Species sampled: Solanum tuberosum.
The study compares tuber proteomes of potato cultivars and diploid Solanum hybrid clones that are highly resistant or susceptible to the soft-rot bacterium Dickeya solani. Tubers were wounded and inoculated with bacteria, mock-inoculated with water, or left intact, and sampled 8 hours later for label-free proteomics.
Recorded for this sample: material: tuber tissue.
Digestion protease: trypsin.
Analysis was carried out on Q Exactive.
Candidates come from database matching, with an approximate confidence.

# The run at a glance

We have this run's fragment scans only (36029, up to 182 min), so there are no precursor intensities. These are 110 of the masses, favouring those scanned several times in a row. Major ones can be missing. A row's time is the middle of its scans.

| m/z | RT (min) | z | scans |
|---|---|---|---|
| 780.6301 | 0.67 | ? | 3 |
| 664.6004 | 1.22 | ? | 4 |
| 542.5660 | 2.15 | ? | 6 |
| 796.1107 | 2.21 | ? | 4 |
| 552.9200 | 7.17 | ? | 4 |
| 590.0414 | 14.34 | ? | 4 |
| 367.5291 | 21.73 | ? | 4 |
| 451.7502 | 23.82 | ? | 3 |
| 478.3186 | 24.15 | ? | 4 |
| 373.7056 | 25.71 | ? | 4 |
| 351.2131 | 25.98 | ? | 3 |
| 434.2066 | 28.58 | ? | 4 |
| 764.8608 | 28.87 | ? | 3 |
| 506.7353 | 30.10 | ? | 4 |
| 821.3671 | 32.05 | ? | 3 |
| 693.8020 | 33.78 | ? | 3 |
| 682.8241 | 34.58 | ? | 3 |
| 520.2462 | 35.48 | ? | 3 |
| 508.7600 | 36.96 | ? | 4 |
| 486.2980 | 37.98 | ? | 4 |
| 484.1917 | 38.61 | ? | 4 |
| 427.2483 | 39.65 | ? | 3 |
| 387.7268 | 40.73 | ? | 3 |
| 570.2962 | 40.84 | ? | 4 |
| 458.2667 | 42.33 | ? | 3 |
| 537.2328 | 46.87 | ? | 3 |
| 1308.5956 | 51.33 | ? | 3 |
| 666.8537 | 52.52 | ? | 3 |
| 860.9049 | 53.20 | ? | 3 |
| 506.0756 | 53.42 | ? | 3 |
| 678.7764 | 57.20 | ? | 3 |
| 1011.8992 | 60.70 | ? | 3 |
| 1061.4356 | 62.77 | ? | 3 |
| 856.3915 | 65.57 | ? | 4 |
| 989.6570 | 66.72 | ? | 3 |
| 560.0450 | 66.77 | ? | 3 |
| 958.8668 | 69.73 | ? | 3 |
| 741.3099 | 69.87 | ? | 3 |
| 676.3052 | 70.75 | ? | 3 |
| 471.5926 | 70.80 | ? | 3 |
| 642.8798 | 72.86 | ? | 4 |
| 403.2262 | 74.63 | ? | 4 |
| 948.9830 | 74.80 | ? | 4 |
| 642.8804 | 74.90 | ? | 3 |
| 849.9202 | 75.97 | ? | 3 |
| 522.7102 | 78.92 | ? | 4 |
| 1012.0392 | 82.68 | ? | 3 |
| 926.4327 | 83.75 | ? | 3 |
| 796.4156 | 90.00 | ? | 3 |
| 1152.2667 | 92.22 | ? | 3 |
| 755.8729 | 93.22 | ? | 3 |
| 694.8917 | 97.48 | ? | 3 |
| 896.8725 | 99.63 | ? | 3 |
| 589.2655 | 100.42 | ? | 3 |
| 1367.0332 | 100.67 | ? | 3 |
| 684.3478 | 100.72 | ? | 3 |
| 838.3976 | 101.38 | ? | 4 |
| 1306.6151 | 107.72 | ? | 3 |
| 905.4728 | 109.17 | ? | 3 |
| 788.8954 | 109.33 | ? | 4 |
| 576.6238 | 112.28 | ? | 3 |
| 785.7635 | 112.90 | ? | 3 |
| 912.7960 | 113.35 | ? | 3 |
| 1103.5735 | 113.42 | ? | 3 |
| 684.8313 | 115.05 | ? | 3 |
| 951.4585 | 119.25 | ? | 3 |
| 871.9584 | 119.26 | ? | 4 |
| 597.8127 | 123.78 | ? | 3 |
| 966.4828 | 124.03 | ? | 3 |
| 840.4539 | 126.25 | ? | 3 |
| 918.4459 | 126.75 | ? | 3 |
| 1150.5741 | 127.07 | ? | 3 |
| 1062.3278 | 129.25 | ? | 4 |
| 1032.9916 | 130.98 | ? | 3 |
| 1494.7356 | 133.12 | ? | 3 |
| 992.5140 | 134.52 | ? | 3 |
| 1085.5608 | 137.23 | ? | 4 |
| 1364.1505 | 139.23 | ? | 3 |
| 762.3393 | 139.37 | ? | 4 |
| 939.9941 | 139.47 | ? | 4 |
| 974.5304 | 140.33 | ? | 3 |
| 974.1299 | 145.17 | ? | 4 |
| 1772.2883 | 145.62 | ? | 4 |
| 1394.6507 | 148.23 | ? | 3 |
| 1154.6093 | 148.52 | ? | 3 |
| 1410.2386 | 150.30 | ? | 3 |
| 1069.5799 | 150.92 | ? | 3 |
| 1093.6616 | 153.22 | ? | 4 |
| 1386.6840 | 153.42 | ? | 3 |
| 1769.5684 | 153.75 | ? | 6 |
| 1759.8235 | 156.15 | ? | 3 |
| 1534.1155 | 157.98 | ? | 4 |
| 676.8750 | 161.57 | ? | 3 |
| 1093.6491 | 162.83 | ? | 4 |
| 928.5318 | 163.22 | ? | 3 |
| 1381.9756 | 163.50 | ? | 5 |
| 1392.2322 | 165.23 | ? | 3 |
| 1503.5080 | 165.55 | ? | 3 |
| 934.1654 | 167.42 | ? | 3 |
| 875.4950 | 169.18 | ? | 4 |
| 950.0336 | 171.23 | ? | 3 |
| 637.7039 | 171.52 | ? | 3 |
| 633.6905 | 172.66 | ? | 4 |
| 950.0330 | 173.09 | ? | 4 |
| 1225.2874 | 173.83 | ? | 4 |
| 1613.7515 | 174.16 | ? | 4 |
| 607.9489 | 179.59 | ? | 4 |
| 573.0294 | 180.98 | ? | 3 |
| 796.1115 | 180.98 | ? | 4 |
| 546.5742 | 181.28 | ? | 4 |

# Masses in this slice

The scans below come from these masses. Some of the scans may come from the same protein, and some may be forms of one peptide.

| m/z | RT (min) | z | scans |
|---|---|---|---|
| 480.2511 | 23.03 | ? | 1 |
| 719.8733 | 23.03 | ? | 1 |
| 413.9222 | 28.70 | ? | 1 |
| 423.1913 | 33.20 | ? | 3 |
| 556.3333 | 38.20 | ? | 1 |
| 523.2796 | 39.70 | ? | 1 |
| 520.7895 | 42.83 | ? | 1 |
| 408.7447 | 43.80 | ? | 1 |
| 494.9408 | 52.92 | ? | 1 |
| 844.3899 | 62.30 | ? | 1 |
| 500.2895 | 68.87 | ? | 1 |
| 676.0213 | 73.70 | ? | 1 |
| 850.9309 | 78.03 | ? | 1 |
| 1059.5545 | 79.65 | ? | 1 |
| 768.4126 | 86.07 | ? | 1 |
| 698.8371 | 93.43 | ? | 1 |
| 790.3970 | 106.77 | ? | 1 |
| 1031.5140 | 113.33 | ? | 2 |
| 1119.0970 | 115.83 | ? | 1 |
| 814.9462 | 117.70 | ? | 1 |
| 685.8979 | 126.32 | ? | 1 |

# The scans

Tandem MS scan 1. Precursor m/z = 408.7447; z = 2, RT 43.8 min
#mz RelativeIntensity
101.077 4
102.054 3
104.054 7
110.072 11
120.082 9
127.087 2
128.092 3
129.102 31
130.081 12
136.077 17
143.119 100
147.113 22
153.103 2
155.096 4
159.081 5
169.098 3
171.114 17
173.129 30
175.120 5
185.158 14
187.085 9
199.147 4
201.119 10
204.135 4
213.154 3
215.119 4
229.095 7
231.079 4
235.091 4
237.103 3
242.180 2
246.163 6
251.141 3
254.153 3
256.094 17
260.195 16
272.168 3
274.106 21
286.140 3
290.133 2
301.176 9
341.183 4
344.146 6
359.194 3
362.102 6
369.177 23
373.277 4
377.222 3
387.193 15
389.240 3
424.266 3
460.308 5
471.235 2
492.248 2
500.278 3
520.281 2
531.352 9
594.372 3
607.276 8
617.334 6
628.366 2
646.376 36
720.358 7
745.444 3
Peak identities:
y1 +K: 147.113
y2 +I: 260.195
y3 +L: 373.277
y4 +S: 460.308
y5 +A: 531.352
y6 +D: 646.376
y7 +V: 745.444
b2 +AV: 171.114
b3 +D: 286.140
y1-H2O: 129.102
y6-H2O: 628.366
b2-H2O: 153.103
a2: 143.119
Putative IDs: {"AVDASLIK": 0.98}
Protein: a variant or close relative of 60S ribosomal protein L6 (LOC102594318, M1AFN7)

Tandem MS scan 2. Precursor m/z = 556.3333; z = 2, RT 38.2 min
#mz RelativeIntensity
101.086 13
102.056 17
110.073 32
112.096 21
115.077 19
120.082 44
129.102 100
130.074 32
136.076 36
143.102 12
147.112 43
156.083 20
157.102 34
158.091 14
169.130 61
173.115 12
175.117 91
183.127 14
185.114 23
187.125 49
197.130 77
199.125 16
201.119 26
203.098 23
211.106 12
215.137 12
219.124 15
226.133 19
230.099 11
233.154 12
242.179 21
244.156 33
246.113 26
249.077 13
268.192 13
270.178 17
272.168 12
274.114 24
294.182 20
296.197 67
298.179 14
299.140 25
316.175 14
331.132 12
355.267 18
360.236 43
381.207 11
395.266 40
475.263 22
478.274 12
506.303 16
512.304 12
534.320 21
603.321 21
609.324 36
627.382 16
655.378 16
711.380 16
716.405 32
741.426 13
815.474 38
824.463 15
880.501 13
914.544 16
Peak identities:
y1 +R: 175.117
y5: 627.382
y6 +N: 741.426
b2 +TI: 215.137
b6: 711.380
b7 +L: 824.463
y1-NH3: 158.091
y7-NH3: 880.501
b2-H2O: 197.130
Imm-E: 102.056
Putative IDs: {"TIRNPELIR": 0.60, "TLRNPELIR": 0.35}
Protein: 60S ribosomal protein L6 (LOC102594318, M1AFN7)

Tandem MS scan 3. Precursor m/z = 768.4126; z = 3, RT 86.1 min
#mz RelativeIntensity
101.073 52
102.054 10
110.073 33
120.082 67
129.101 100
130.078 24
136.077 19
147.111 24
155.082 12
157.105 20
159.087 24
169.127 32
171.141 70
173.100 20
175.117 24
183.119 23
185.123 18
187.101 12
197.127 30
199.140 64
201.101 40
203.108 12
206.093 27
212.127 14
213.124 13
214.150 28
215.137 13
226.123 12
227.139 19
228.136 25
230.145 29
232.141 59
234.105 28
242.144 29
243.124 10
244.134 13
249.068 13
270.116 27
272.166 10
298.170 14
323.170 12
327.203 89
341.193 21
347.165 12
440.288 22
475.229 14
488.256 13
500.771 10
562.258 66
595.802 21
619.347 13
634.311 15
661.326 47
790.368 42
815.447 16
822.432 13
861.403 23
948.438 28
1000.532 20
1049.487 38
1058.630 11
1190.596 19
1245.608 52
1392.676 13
Peak identities:
y1 +R: 175.117
y2 +G: 232.141
y3 +D: 347.165
y4 +Q: 475.229
y5 +S: 562.258
y6 +V: 661.326
y7 +E: 790.368
y8 +A: 861.403
y9 +S: 948.438
y10 +T: 1049.487
y12 +PV: 1245.608
y13 +F: 1392.676
b3 +VVQ: 327.203
b4 +I: 440.288
b9: 1058.630
Imm-E: 102.054
Imm-F: 120.082
Putative IDs: {"VVQILETKFPVTSAEVSQDGR": 0.99}
Protein: Serine-threonine kinase receptor-associated protein (KY290_019163, A0ABQ7VJ90)

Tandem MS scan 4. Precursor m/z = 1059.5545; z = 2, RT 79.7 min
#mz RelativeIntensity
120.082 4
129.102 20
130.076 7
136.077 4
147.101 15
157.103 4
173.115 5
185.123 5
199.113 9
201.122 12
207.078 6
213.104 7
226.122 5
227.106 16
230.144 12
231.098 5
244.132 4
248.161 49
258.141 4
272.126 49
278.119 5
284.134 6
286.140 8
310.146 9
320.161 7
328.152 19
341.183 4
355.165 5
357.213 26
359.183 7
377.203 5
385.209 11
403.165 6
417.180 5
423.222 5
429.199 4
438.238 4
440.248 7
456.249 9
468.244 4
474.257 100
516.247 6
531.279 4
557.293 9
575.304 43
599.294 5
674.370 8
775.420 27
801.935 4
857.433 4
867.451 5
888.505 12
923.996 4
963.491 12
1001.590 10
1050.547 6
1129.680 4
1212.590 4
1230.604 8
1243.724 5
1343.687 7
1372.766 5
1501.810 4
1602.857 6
Peak identities:
y2 +TK: 248.161
y3 +E: 377.203
y4 +P: 474.257
y5 +T: 575.304
y6 +V: 674.370
y7 +T: 775.420
y8 +I: 888.505
y9 +L: 1001.590
y10 +K: 1129.680
y11 +N: 1243.724
y12 +E: 1372.766
y13 +E: 1501.810
y14 +T: 1602.857
y14(2+): 801.935
y15(2+) +M: 867.451
y16(2+) +I: 923.996
b3 +VGD: 272.126
b4 +I: 385.209
b5 +M: 516.247
b11: 1230.604
b12 +I: 1343.687
y4-H2O: 456.249
y5-H2O: 557.293
b11-H2O: 1212.590
a2: 129.102
a3: 244.132
a4: 357.213
precursor-H2O(2+): 1050.547
int TV: 201.122
int TE: 231.098
int GDI: 286.140
int TPE: 328.152
int GDIM: 417.180
int TPET: 429.199
Putative IDs: {"VGDIMTEENKLITVTPETK": 0.99}
Protein: CBS domain-containing protein (KY290_038323, A0ABQ7TYQ1)

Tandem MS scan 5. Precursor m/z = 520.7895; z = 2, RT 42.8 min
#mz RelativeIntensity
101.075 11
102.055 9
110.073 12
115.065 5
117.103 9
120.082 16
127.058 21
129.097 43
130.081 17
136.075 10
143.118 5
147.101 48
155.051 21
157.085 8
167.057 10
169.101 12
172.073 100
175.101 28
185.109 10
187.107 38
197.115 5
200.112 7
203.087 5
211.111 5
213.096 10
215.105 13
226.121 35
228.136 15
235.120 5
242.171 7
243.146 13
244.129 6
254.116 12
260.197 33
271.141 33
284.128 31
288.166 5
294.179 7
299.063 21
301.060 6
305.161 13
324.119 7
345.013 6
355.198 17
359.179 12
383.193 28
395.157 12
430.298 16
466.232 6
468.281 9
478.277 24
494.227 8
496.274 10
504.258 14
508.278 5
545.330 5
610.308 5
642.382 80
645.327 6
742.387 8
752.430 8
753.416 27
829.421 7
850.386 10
Peak identities:
y2 +LK: 260.197
y5 +DAV: 545.330
y6 +P: 642.382
b2 +GN: 172.073
b3 +V: 271.141
y7-H2O: 752.430
y7-NH3: 753.416
b3-NH3: 254.116
a3: 243.146
int PDAV: 383.193
int PDAVL: 496.274
Putative IDs: {"GNVQPDAVLK": 0.99}
Protein: Copper chaperone (LOC102580838, M1C5S8)

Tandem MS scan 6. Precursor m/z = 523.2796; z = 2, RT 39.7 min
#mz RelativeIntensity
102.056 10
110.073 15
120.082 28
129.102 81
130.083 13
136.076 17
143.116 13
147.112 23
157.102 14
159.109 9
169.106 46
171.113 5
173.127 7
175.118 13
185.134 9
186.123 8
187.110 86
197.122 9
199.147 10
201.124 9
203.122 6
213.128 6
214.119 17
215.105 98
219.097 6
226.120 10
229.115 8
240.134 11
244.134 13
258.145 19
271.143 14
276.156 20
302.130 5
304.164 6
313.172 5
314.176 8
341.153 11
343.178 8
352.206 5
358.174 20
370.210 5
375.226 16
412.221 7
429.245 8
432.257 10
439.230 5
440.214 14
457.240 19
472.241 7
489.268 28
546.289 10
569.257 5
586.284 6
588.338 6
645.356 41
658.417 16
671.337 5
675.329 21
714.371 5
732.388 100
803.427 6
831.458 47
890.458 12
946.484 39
Peak identities:
y1 +K: 147.112
y2 +E: 276.156
y3 +V: 375.226
y4 +N: 489.268
y5 +V: 588.338
y6 +G: 645.356
y7 +S: 732.388
y8 +V: 831.458
y9 +D: 946.484
b2 +VD: 215.105
b3 +V: 314.176
b7: 671.337
y1-H2O: 129.102
y2-H2O: 258.145
y4-NH3: 472.241
y7-H2O: 714.371
b5-H2O: 440.214
a2: 187.110
int VN-CO: 186.123
int VN: 214.119
int GVN: 271.143
int SGVN: 358.174
int GVNV: 370.210
Imm-E: 102.056
Putative IDs: {"VDVSGVNVEK": 0.99}
Protein: 60S ribosomal protein L6 (LOC102594318, M1AFN7)

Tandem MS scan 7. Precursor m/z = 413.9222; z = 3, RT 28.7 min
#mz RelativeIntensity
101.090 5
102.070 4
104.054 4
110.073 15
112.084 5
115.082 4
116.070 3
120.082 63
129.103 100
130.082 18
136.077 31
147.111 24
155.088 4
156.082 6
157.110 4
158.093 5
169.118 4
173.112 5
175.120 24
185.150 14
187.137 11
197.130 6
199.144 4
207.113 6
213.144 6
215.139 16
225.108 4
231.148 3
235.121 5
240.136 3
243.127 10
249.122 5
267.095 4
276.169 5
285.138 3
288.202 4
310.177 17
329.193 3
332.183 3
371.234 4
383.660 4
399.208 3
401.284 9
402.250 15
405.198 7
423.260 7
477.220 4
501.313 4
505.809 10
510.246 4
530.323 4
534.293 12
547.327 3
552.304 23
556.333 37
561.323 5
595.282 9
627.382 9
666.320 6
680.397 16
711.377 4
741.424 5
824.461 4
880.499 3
Peak identities:
y1 +R: 175.120
y2 +I: 288.202
y3 +L: 401.284
y4 +E: 530.323
y5 +P: 627.382
y6 +N: 741.424
y8(2+) +LR: 505.809
y9(2+) +T: 556.333
y1-H2O: 157.110
y1-NH3: 158.093
y7-NH3: 880.499
y9-H2O(2+): 547.327
Putative IDs: {"KTLRNPELIR": 0.50, "KTIRNPELIR": 0.50}
Protein: 60S ribosomal protein L6 (LOC102594318, M1AFN7)

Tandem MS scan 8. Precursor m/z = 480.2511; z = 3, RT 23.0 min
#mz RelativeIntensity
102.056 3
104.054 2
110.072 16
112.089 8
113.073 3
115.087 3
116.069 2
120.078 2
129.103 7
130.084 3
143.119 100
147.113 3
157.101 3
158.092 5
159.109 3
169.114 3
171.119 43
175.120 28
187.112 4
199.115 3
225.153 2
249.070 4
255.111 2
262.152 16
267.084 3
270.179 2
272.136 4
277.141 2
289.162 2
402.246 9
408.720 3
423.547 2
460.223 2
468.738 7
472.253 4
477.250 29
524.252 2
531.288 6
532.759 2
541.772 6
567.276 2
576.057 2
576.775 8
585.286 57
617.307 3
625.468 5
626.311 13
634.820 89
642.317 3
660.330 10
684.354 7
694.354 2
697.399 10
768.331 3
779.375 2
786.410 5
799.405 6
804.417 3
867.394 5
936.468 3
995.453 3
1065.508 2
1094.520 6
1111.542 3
Peak identities:
y1 +R: 175.120
y2 +N: 289.162
y3 +L: 402.246
y4 +E: 531.288
y5 +E: 660.330
y6(2+) +R: 408.720
y7(2+) +H: 477.250
y8(2+) +E: 541.772
y9(2+) +S: 585.286
y10(2+) +V: 634.820
y10(3+): 423.547
y11(2+) +V: 684.354
b3 +AVV: 270.179
y1-NH3: 158.092
y2-NH3: 272.136
y5-H2O: 642.317
y6-NH3: 799.405
y7-NH3: 936.468
y7-NH3(2+): 468.738
y8-NH3: 1065.508
y9-NH3(2+): 576.775
y10-NH3(2+): 626.311
a2: 143.119
Imm-E: 102.056
Imm-H: 110.072
Putative IDs: {"AVVSEHREELNR": 0.99}
Protein: CBS domain-containing protein (KY290_038323, A0ABQ7TYQ1)

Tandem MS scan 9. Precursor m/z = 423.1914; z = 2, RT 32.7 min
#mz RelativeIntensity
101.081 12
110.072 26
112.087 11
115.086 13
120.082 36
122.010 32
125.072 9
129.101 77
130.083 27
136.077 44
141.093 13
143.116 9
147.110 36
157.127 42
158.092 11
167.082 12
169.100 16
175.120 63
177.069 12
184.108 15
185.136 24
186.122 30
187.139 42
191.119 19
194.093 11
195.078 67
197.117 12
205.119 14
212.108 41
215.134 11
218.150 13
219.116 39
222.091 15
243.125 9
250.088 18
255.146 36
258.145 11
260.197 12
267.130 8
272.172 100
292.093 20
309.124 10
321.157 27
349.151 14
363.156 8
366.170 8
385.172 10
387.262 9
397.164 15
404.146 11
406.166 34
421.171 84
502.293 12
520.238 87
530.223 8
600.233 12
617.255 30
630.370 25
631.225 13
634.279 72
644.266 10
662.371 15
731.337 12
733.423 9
Peak identities:
y1 +R: 175.120
y2 +P: 272.172
y3 +C[+45.9877]: 421.171
y4 +V: 520.238
y5 +N: 634.279
y6 +P: 731.337
y6(2+): 366.170
y1-NH3: 158.092
y2-NH3: 255.146
y3-NH3: 404.146
y5-NH3: 617.255
b2-H2O: 194.093
b2-NH3: 195.078
b3-NH3: 309.124
a2: 184.108
Imm-R-NH3: 112.087
Putative IDs: {"NPNVC[+45.9877]PR": 0.98}
Protein: Proteinase inhibitor II (A0A023UDB8)

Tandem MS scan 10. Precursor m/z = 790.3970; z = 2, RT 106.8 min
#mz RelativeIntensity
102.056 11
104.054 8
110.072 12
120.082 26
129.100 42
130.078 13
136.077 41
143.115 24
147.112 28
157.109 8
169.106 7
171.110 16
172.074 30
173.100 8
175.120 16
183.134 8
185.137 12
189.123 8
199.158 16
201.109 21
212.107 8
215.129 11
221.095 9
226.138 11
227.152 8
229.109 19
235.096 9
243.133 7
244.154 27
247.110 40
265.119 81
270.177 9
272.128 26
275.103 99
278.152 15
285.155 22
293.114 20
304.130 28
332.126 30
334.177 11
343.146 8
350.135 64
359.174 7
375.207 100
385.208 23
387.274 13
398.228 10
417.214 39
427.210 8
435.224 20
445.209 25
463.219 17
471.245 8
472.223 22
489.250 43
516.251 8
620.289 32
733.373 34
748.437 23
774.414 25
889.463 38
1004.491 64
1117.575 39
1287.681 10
Peak identities:
y1 +K: 147.112
y2 +M: 278.152
y3 +P: 375.207
y4 +N: 489.250
y5 +M: 620.289
y6 +I: 733.373
y8 +GV: 889.463
y9 +D: 1004.491
y10 +I: 1117.575
y12 +GL: 1287.681
b2 +EY: 293.114
b3 +G: 350.135
b4 +L: 463.219
y4-NH3: 472.223
b2-H2O: 275.103
b3-H2O: 332.126
b4-H2O: 445.209
a1: 102.056
a2: 265.119
a4: 435.224
int YGL: 334.177
int MNP: 343.146
int IMN: 359.174
int IDGV: 385.208
Imm-M: 104.054
Imm-Y: 136.077
Putative IDs: {"EYGLIDGVIMNPMK": 0.99}
Protein: Endopeptidase Clp (LOC102579725, M0ZSK0)

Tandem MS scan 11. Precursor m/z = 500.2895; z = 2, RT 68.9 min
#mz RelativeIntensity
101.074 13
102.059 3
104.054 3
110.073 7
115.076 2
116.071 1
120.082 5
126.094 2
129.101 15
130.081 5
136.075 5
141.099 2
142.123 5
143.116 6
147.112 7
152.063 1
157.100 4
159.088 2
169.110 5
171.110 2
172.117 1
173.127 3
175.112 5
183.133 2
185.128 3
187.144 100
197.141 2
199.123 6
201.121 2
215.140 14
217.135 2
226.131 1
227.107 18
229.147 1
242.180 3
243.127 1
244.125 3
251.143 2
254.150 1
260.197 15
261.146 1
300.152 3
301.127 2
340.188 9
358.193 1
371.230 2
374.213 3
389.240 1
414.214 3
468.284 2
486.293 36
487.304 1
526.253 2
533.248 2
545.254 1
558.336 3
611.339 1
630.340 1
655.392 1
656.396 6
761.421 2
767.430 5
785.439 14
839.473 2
Peak identities:
y1 +K: 147.112
y2 +L: 260.197
y3 +E: 389.240
y4 +P: 486.293
y6 +GI: 656.396
y7 +E: 785.439
b2 +TI: 215.140
b6: 611.339
y1-H2O: 129.101
y3-H2O: 371.230
y4-H2O: 468.284
y7-H2O: 767.430
a2: 187.144
int IEG: 300.152
int IPE: 340.188
Putative IDs: {"TIEGIPELK": 0.99}
Protein: 60S ribosomal protein L6 (LOC102594318, M1AFN7)

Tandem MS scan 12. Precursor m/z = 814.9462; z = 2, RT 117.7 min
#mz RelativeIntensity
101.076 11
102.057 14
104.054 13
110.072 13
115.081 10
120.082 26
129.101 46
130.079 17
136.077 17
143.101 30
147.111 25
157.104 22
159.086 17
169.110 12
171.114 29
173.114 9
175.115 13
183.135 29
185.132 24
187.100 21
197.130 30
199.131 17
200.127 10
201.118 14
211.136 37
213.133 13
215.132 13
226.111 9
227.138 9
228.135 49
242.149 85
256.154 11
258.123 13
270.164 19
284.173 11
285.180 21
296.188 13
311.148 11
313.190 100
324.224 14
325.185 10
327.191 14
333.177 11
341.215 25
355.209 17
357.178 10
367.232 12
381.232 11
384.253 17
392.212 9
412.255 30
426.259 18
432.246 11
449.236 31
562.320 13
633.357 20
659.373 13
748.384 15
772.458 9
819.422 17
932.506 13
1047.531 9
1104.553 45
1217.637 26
Peak identities:
y1 +K: 147.111
y4 +SSA: 392.212
y5 +G: 449.236
y6 +L: 562.320
y7 +A: 633.357
y8 +D: 748.384
y9 +A: 819.422
y10 +L: 932.506
y11 +D: 1047.531
y12 +G: 1104.553
y13 +L: 1217.637
b3 +AAV: 242.149
b4 +A: 313.190
b5 +V: 412.255
y1-H2O: 129.101
int GDLA: 357.178
Putative IDs: {"AAVAVLGDLADALGSSAK": 0.99}
Protein: Importin beta-1 (LOC102599745, M1CJ58)

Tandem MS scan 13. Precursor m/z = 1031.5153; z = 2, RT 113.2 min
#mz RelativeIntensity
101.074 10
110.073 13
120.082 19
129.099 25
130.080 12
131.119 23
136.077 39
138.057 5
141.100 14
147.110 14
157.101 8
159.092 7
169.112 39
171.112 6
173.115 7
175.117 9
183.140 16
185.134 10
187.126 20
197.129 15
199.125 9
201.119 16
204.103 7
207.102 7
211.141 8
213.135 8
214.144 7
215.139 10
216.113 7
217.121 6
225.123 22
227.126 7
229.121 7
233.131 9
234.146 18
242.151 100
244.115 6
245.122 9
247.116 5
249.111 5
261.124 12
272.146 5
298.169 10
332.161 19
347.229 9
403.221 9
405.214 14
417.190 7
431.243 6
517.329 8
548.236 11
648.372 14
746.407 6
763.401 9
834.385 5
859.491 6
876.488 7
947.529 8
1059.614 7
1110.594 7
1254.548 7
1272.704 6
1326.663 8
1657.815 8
Peak identities:
y1 +K: 147.110
y2 +S: 234.146
y3 +I: 347.229
y5 +GL: 517.329
y6 +M: 648.372
y7 +D: 763.401
y8 +L: 876.488
y9 +A: 947.529
y10 +Y: 1110.594
y12 +TD: 1326.663
y15 +PAY: 1657.815
b2 +IQ: 242.151
b3 +Y: 405.214
y2-NH3: 217.121
b2-NH3: 225.123
int YPA: 332.161
int PAYTD: 548.236
Imm-Y: 136.077
Putative IDs: {"IQYPAYTDYALDMGLISK": 0.99}
Protein: Carboxypeptidase (KY290_009071, A0ABQ7WCE5)

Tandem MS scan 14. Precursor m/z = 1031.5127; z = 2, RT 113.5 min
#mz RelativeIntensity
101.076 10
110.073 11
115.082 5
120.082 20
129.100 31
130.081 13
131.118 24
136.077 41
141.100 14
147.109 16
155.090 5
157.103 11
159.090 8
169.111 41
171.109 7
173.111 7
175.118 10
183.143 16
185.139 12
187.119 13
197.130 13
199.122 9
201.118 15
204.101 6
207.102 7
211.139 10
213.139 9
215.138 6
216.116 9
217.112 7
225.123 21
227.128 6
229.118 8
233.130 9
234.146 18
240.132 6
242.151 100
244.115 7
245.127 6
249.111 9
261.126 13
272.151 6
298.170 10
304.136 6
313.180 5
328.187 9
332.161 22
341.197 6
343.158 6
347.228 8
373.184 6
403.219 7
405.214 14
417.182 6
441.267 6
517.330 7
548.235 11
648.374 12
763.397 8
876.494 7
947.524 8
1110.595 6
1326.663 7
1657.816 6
The same precursor as scan 13 and at about the same time. Recurring here: that scan's y5, y6, y7, y8, y9, y10, y12 and y15.
Peak identities:
y2 +SK: 234.146
y3 +I: 347.228
y5 +GL: 517.330
y6 +M: 648.374
y7 +D: 763.397
y8 +L: 876.494
y9 +A: 947.524
y10 +Y: 1110.595
y12 +TD: 1326.663
y15 +PAY: 1657.816
b2 +IQ: 242.151
b3 +Y: 405.214
b2-NH3: 225.123
int YPA: 332.161
int LDMG: 417.182
int PAYTD: 548.235
Imm-Y: 136.077
Putative IDs: {"IQYPAYTDYALDMGLISK": 0.99}
Protein: Carboxypeptidase (KY290_009071, A0ABQ7WCE5)

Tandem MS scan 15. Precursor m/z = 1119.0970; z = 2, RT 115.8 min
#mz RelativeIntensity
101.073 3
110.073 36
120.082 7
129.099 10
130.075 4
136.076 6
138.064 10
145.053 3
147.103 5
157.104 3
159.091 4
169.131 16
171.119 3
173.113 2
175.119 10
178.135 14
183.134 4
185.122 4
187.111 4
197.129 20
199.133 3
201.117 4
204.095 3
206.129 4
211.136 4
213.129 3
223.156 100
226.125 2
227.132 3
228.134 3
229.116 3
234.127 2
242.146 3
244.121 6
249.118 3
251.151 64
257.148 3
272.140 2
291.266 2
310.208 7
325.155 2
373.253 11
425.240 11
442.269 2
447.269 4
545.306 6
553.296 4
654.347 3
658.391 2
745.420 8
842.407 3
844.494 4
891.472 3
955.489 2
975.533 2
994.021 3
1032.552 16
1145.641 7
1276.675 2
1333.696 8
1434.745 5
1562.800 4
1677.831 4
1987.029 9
Peak identities:
y1 +R: 175.119
y3 +VV: 373.253
y5 +GD: 545.306
y6 +I: 658.391
y7 +S: 745.420
y8 +V: 844.494
y9 +M: 975.533
y10 +G: 1032.552
y11 +I: 1145.641
y12 +M: 1276.675
y13 +G: 1333.696
y14 +T: 1434.745
y15 +Q: 1562.800
y16 +D: 1677.831
y19 +PVI: 1987.029
y19(2+): 994.021
b2 +HI: 251.151
b4 +PV: 447.269
a2: 223.156
int PV: 197.129
int ID: 229.116
int PVID: 425.240
int PVIDQ: 553.296
int PVIDQT: 654.347
Imm-H: 110.073
Putative IDs: {"HIPVIDQTGMIGMVSIGDVVR": 0.99}
Protein: CBS domain-containing protein (KY290_038323, A0ABQ7TYQ1)

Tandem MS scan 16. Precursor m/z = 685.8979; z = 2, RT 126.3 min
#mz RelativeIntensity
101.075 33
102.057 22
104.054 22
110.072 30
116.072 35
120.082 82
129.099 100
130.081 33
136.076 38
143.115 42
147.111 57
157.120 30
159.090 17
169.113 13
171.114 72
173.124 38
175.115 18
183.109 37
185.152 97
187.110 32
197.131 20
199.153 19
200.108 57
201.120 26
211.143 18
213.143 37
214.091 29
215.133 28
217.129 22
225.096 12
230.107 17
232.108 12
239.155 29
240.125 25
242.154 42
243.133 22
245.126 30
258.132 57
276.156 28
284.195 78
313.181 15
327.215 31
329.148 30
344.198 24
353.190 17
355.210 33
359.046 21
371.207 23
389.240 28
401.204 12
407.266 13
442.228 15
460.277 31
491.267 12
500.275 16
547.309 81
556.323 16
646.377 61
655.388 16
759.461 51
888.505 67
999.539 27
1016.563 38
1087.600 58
Peak identities:
y1 +K: 147.111
y2 +E: 276.156
y3 +L: 389.240
y4 +A: 460.277
y5 +S: 547.309
y6 +V: 646.377
y7 +I: 759.461
y8 +E: 888.505
y9 +Q: 1016.563
y10 +A: 1087.600
b2 +LG: 171.114
b3 +I: 284.195
y9-NH3: 999.539
y9-NH3(2+): 500.275
int AQE: 329.148
int SALE: 401.204
int IAQE: 442.228
Putative IDs: {"LGIAQEIVSALEK": 0.99}
Protein: Dead box ATP-dependent RNA helicase (KY290_032752, A0ABQ7UD47)

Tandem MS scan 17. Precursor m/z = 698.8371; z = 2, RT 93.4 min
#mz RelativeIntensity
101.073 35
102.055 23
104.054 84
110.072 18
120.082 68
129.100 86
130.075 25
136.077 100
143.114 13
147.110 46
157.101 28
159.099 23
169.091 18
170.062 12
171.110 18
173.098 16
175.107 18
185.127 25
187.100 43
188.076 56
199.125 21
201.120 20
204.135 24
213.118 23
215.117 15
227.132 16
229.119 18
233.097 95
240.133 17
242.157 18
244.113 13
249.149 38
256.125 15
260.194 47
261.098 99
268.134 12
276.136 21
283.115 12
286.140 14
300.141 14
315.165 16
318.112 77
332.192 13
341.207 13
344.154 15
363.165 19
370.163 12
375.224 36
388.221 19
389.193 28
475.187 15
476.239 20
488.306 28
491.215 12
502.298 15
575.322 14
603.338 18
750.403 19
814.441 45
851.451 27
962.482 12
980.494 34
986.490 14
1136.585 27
Peak identities:
y1 +K: 147.110
y2 +L: 260.194
y3 +D: 375.224
y4 +I: 488.306
y5 +D: 603.338
y6 +F: 750.403
y7 +T: 851.451
y8 +E: 980.494
y10 +GV: 1136.585
b3 +MEG: 318.112
y8-H2O: 962.482
a2: 233.097
int EGV: 286.140
int FDID: 491.215
Imm-E: 102.055
Imm-M: 104.054
Imm-F: 120.082
Putative IDs: {"MEGVETFDIDLK": 0.99}
Protein: Copper chaperone (LOC102580838, M1C5S8)

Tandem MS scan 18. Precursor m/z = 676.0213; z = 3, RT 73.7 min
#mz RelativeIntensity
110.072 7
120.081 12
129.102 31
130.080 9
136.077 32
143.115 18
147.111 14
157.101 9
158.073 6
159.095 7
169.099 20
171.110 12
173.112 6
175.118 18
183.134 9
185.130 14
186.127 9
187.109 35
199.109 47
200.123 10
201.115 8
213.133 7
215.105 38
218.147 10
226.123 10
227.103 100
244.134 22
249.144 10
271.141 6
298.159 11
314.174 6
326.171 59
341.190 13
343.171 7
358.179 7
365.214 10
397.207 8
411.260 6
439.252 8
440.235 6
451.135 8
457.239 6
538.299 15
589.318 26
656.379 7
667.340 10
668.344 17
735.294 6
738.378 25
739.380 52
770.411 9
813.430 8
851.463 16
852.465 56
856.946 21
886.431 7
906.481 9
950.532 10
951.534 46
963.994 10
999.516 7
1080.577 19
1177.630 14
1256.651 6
Against scan 6, the neutral mass is about 980.50 Da heavier. Shared peaks include that scan's b2, b3 and y1. Moved by the same mass: scan 6's y2 to 1256.651 (y10 here).
Peak identities:
y1 +K: 147.111
y2 +A: 218.147
y3 +F: 365.214
y5 +KY: 656.379
y7 +DD: 886.431
y8 +I: 999.516
y10 +EK: 1256.651
y14(2+): 813.430
y15(2+) +S: 856.946
y16(2+) +V: 906.481
y17(2+) +D: 963.994
b2 +VD: 215.105
b3 +V: 314.174
b8: 770.411
y1-H2O: 129.102
a2: 187.109
int GVN: 271.141
Imm-F: 120.081
Imm-Y: 136.077
Putative IDs: {"VDVSGVNVEKIDDKYFAK": 0.99}
Protein: 60S ribosomal protein L6 (LOC102594318, M1AFN7)

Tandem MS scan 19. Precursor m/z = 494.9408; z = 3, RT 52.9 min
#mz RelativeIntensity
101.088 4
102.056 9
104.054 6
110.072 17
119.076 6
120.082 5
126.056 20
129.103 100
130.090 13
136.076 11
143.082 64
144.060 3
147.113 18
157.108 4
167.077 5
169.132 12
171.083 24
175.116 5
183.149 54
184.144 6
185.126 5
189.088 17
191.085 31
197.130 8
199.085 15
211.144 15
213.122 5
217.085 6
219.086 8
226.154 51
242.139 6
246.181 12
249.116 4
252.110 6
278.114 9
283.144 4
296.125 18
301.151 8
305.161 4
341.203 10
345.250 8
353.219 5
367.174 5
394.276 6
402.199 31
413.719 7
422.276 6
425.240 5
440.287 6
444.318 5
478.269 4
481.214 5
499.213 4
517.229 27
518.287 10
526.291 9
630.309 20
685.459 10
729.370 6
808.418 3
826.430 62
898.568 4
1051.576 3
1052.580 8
Peak identities:
y1 +K: 147.113
y2 +V: 246.181
y3 +V: 345.250
y4 +V: 444.318
y7 +GAL: 685.459
y9 +NV: 898.568
y1-H2O: 129.103
a2: 191.085
Imm-M: 104.054
Imm-H: 110.072
Putative IDs: {"SMTQHNVGALVVVK": 0.90}
Protein: CBS domain-containing protein (KY290_038323, A0ABQ7TYQ1)

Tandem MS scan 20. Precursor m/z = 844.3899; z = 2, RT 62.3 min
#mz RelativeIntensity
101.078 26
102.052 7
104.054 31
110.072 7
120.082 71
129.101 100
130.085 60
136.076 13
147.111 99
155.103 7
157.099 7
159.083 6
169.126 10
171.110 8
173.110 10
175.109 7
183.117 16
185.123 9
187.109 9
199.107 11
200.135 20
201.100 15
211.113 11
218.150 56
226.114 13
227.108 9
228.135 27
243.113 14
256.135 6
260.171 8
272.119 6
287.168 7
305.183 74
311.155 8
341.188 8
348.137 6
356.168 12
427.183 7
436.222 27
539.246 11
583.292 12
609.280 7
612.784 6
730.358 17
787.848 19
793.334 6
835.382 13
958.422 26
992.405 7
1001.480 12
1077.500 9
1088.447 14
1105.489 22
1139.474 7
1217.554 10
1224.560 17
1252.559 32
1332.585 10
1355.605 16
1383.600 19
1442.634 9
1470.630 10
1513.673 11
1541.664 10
Peak identities:
y1 +K: 147.111
y2 +A: 218.150
y3 +S: 305.183
y4 +M: 436.222
y5 +F: 583.292
y6 +F: 730.358
y8 +RD: 1001.480
y10 +TD: 1217.554
y10(2+): 609.280
y11 +D: 1332.585
y13(2+) +NQ: 787.848
b2 +IN: 228.135
b8: 958.422
b9 +F: 1105.489
b10 +F: 1252.559
b11 +M: 1383.600
b12 +S: 1470.630
b13 +A: 1541.664
y1-H2O: 129.101
y1-NH3: 130.085
y3-H2O: 287.168
y12-H2O: 1442.634
a9: 1077.500
a10: 1224.560
a11: 1355.605
a13: 1513.673
precursor-H2O(2+): 835.382
Imm-M: 104.054
Imm-F: 120.082
Putative IDs: {"INQDTDRDFFMSAK": 0.99}
Protein: Endopeptidase Clp (LOC102579725, M0ZSK0)

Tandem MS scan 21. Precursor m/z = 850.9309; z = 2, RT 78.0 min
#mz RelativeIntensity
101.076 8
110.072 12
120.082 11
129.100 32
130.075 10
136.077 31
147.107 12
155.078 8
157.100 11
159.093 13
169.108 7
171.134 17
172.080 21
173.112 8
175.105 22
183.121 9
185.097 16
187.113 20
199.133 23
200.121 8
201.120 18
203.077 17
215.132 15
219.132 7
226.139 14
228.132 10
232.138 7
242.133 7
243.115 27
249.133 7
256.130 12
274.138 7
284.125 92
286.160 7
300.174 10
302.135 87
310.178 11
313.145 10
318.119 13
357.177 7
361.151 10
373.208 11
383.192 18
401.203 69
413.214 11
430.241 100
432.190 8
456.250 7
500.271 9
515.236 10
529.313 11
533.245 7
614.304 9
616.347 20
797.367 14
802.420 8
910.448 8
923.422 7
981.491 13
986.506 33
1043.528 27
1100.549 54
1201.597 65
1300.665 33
Peak identities:
y2 +GR: 232.138
y4 +PT: 430.241
y5 +V: 529.313
y6 +S: 616.347
y7 +W: 802.420
y9 +PS: 986.506
y10 +G: 1043.528
y11 +G: 1100.549
y12 +T: 1201.597
y13 +V: 1300.665
b3 +DSV: 302.135
b4 +V: 401.203
b5 +V: 500.271
y4-NH3: 413.214
b3-H2O: 284.125
b4-H2O: 383.192
a3: 274.138
a4: 373.208
int PTG: 256.130
int SWS: 361.151
Imm-W: 159.093
Putative IDs: {"DSVVVTGGPSWSVPTGR": 0.99}
Protein: Peroxidase (KY290_025328, A0ABQ7UTE6)

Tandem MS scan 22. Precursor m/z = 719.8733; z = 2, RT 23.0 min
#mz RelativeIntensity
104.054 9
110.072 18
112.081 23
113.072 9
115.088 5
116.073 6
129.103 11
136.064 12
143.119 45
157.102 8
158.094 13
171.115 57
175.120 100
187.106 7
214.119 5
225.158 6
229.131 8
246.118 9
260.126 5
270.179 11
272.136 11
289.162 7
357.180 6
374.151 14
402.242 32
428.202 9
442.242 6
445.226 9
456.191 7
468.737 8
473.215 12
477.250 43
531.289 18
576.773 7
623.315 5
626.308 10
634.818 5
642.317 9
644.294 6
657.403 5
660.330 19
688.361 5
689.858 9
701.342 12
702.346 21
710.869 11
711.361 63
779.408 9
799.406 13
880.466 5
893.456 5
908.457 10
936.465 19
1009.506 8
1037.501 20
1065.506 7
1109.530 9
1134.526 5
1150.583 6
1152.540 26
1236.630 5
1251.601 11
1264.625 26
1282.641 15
The same neutral mass as scan 8, at another charge and at about the same time. Shared peaks include scan 8's b3, y1, y2, y3, y4, y5, y7(2+) and y10(2+).
Peak identities:
y1 +R: 175.120
y2 +N: 289.162
y3 +L: 402.242
y4 +E: 531.289
y5 +E: 660.330
y7(2+) +HR: 477.250
y10(2+) +VSE: 634.818
b2 +AV: 171.115
b3 +V: 270.179
b6 +SEH: 623.315
b7 +R: 779.408
b8 +E: 908.457
b9 +E: 1037.501
b10 +L: 1150.583
b11 +N: 1264.625
y1-NH3: 158.094
y2-NH3: 272.136
y5-H2O: 642.317
y6-NH3: 799.406
y7-NH3: 936.465
y7-NH3(2+): 468.737
y8-NH3: 1065.506
y9-NH3: 1152.540
y9-NH3(2+): 576.773
y10-NH3: 1251.601
y10-NH3(2+): 626.308
a2: 143.119
a8: 880.466
a9: 1009.506
a11: 1236.630
precursor-H2O(2+): 710.869
precursor-NH3(2+): 711.361
int VS: 187.106
Imm-H: 110.072
Putative IDs: {"AVVSEHREELNR": 0.99}
Protein: CBS domain-containing protein (KY290_038323, A0ABQ7TYQ1)

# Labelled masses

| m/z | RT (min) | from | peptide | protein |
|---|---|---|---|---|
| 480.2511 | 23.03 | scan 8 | AVVSEHREELNR | CBS domain-containing protein (A0ABQ7TYQ1) |
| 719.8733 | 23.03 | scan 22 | AVVSEHREELNR | CBS domain-containing protein (A0ABQ7TYQ1) |
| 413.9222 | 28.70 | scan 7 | KTLRNPELIR (I or L uncertain) | 60S ribosomal protein L6 (M1AFN7) |
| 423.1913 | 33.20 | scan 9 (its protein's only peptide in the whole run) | NPNVC[+45.9877]PR | Proteinase inhibitor II (A0A023UDB8) (rests on one peptide) |
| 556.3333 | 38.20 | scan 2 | TIRNPELIR (I or L uncertain) | 60S ribosomal protein L6 (M1AFN7) |
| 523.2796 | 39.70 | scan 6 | VDVSGVNVEK | 60S ribosomal protein L6 (M1AFN7) |
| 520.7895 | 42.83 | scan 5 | GNVQPDAVLK | Copper chaperone (M1C5S8) |
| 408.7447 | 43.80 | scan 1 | AVDASLIK | a variant or close relative of 60S ribosomal protein L6 (M1AFN7) |
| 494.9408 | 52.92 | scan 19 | SMTQHNVGALVVVK | CBS domain-containing protein (A0ABQ7TYQ1) |
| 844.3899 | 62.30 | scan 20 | INQDTDRDFFMSAK | Endopeptidase Clp (M0ZSK0) |
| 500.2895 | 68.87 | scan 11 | TIEGIPELK | 60S ribosomal protein L6 (M1AFN7) |
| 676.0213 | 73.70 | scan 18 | VDVSGVNVEKIDDKYFAK | 60S ribosomal protein L6 (M1AFN7) |
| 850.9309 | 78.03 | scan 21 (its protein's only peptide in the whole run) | DSVVVTGGPSWSVPTGR | Peroxidase (A0ABQ7UTE6) (rests on one peptide) |
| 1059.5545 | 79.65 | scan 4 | VGDIMTEENKLITVTPETK | CBS domain-containing protein (A0ABQ7TYQ1) |
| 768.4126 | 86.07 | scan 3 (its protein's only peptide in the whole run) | VVQILETKFPVTSAEVSQDGR | Serine-threonine kinase receptor-associated protein (A0ABQ7VJ90) (rests on one peptide) |
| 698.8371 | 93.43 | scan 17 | MEGVETFDIDLK | Copper chaperone (M1C5S8) |
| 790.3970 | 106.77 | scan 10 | EYGLIDGVIMNPMK | Endopeptidase Clp (M0ZSK0) |
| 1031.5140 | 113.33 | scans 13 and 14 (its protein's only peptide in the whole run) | IQYPAYTDYALDMGLISK | Carboxypeptidase (A0ABQ7WCE5) (rests on one peptide) |
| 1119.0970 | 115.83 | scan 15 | HIPVIDQTGMIGMVSIGDVVR | CBS domain-containing protein (A0ABQ7TYQ1) |
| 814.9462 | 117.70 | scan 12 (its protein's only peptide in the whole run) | AAVAVLGDLADALGSSAK | Importin beta-1 (M1CJ58) (rests on one peptide) |
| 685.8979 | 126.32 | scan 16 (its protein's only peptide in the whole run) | LGIAQEIVSALEK | Dead box ATP-dependent RNA helicase (A0ABQ7UD47) (rests on one peptide) |

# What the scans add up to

- Scans 1, 2, 6, 7, 11 and 18: 6 peptides of 60S ribosomal protein L6 (LOC102594318, M1AFN7) or of its close relatives.
- Scans 4, 8, 15, 19 and 22: 4 peptides of CBS domain-containing protein (KY290_038323, A0ABQ7TYQ1). These scans cover residues 89-102, 134-152 and 167-199 of its 208 residues.
- Scans 5 and 17: 2 peptides of Copper chaperone (LOC102580838, M1C5S8). These scans cover residues 27-38 and 46-55 of its 81 residues.
- Scans 10 and 20: 2 peptides of Endopeptidase Clp (LOC102579725, M0ZSK0). These scans cover residues 522-535 and 539-552 of its 564 residues.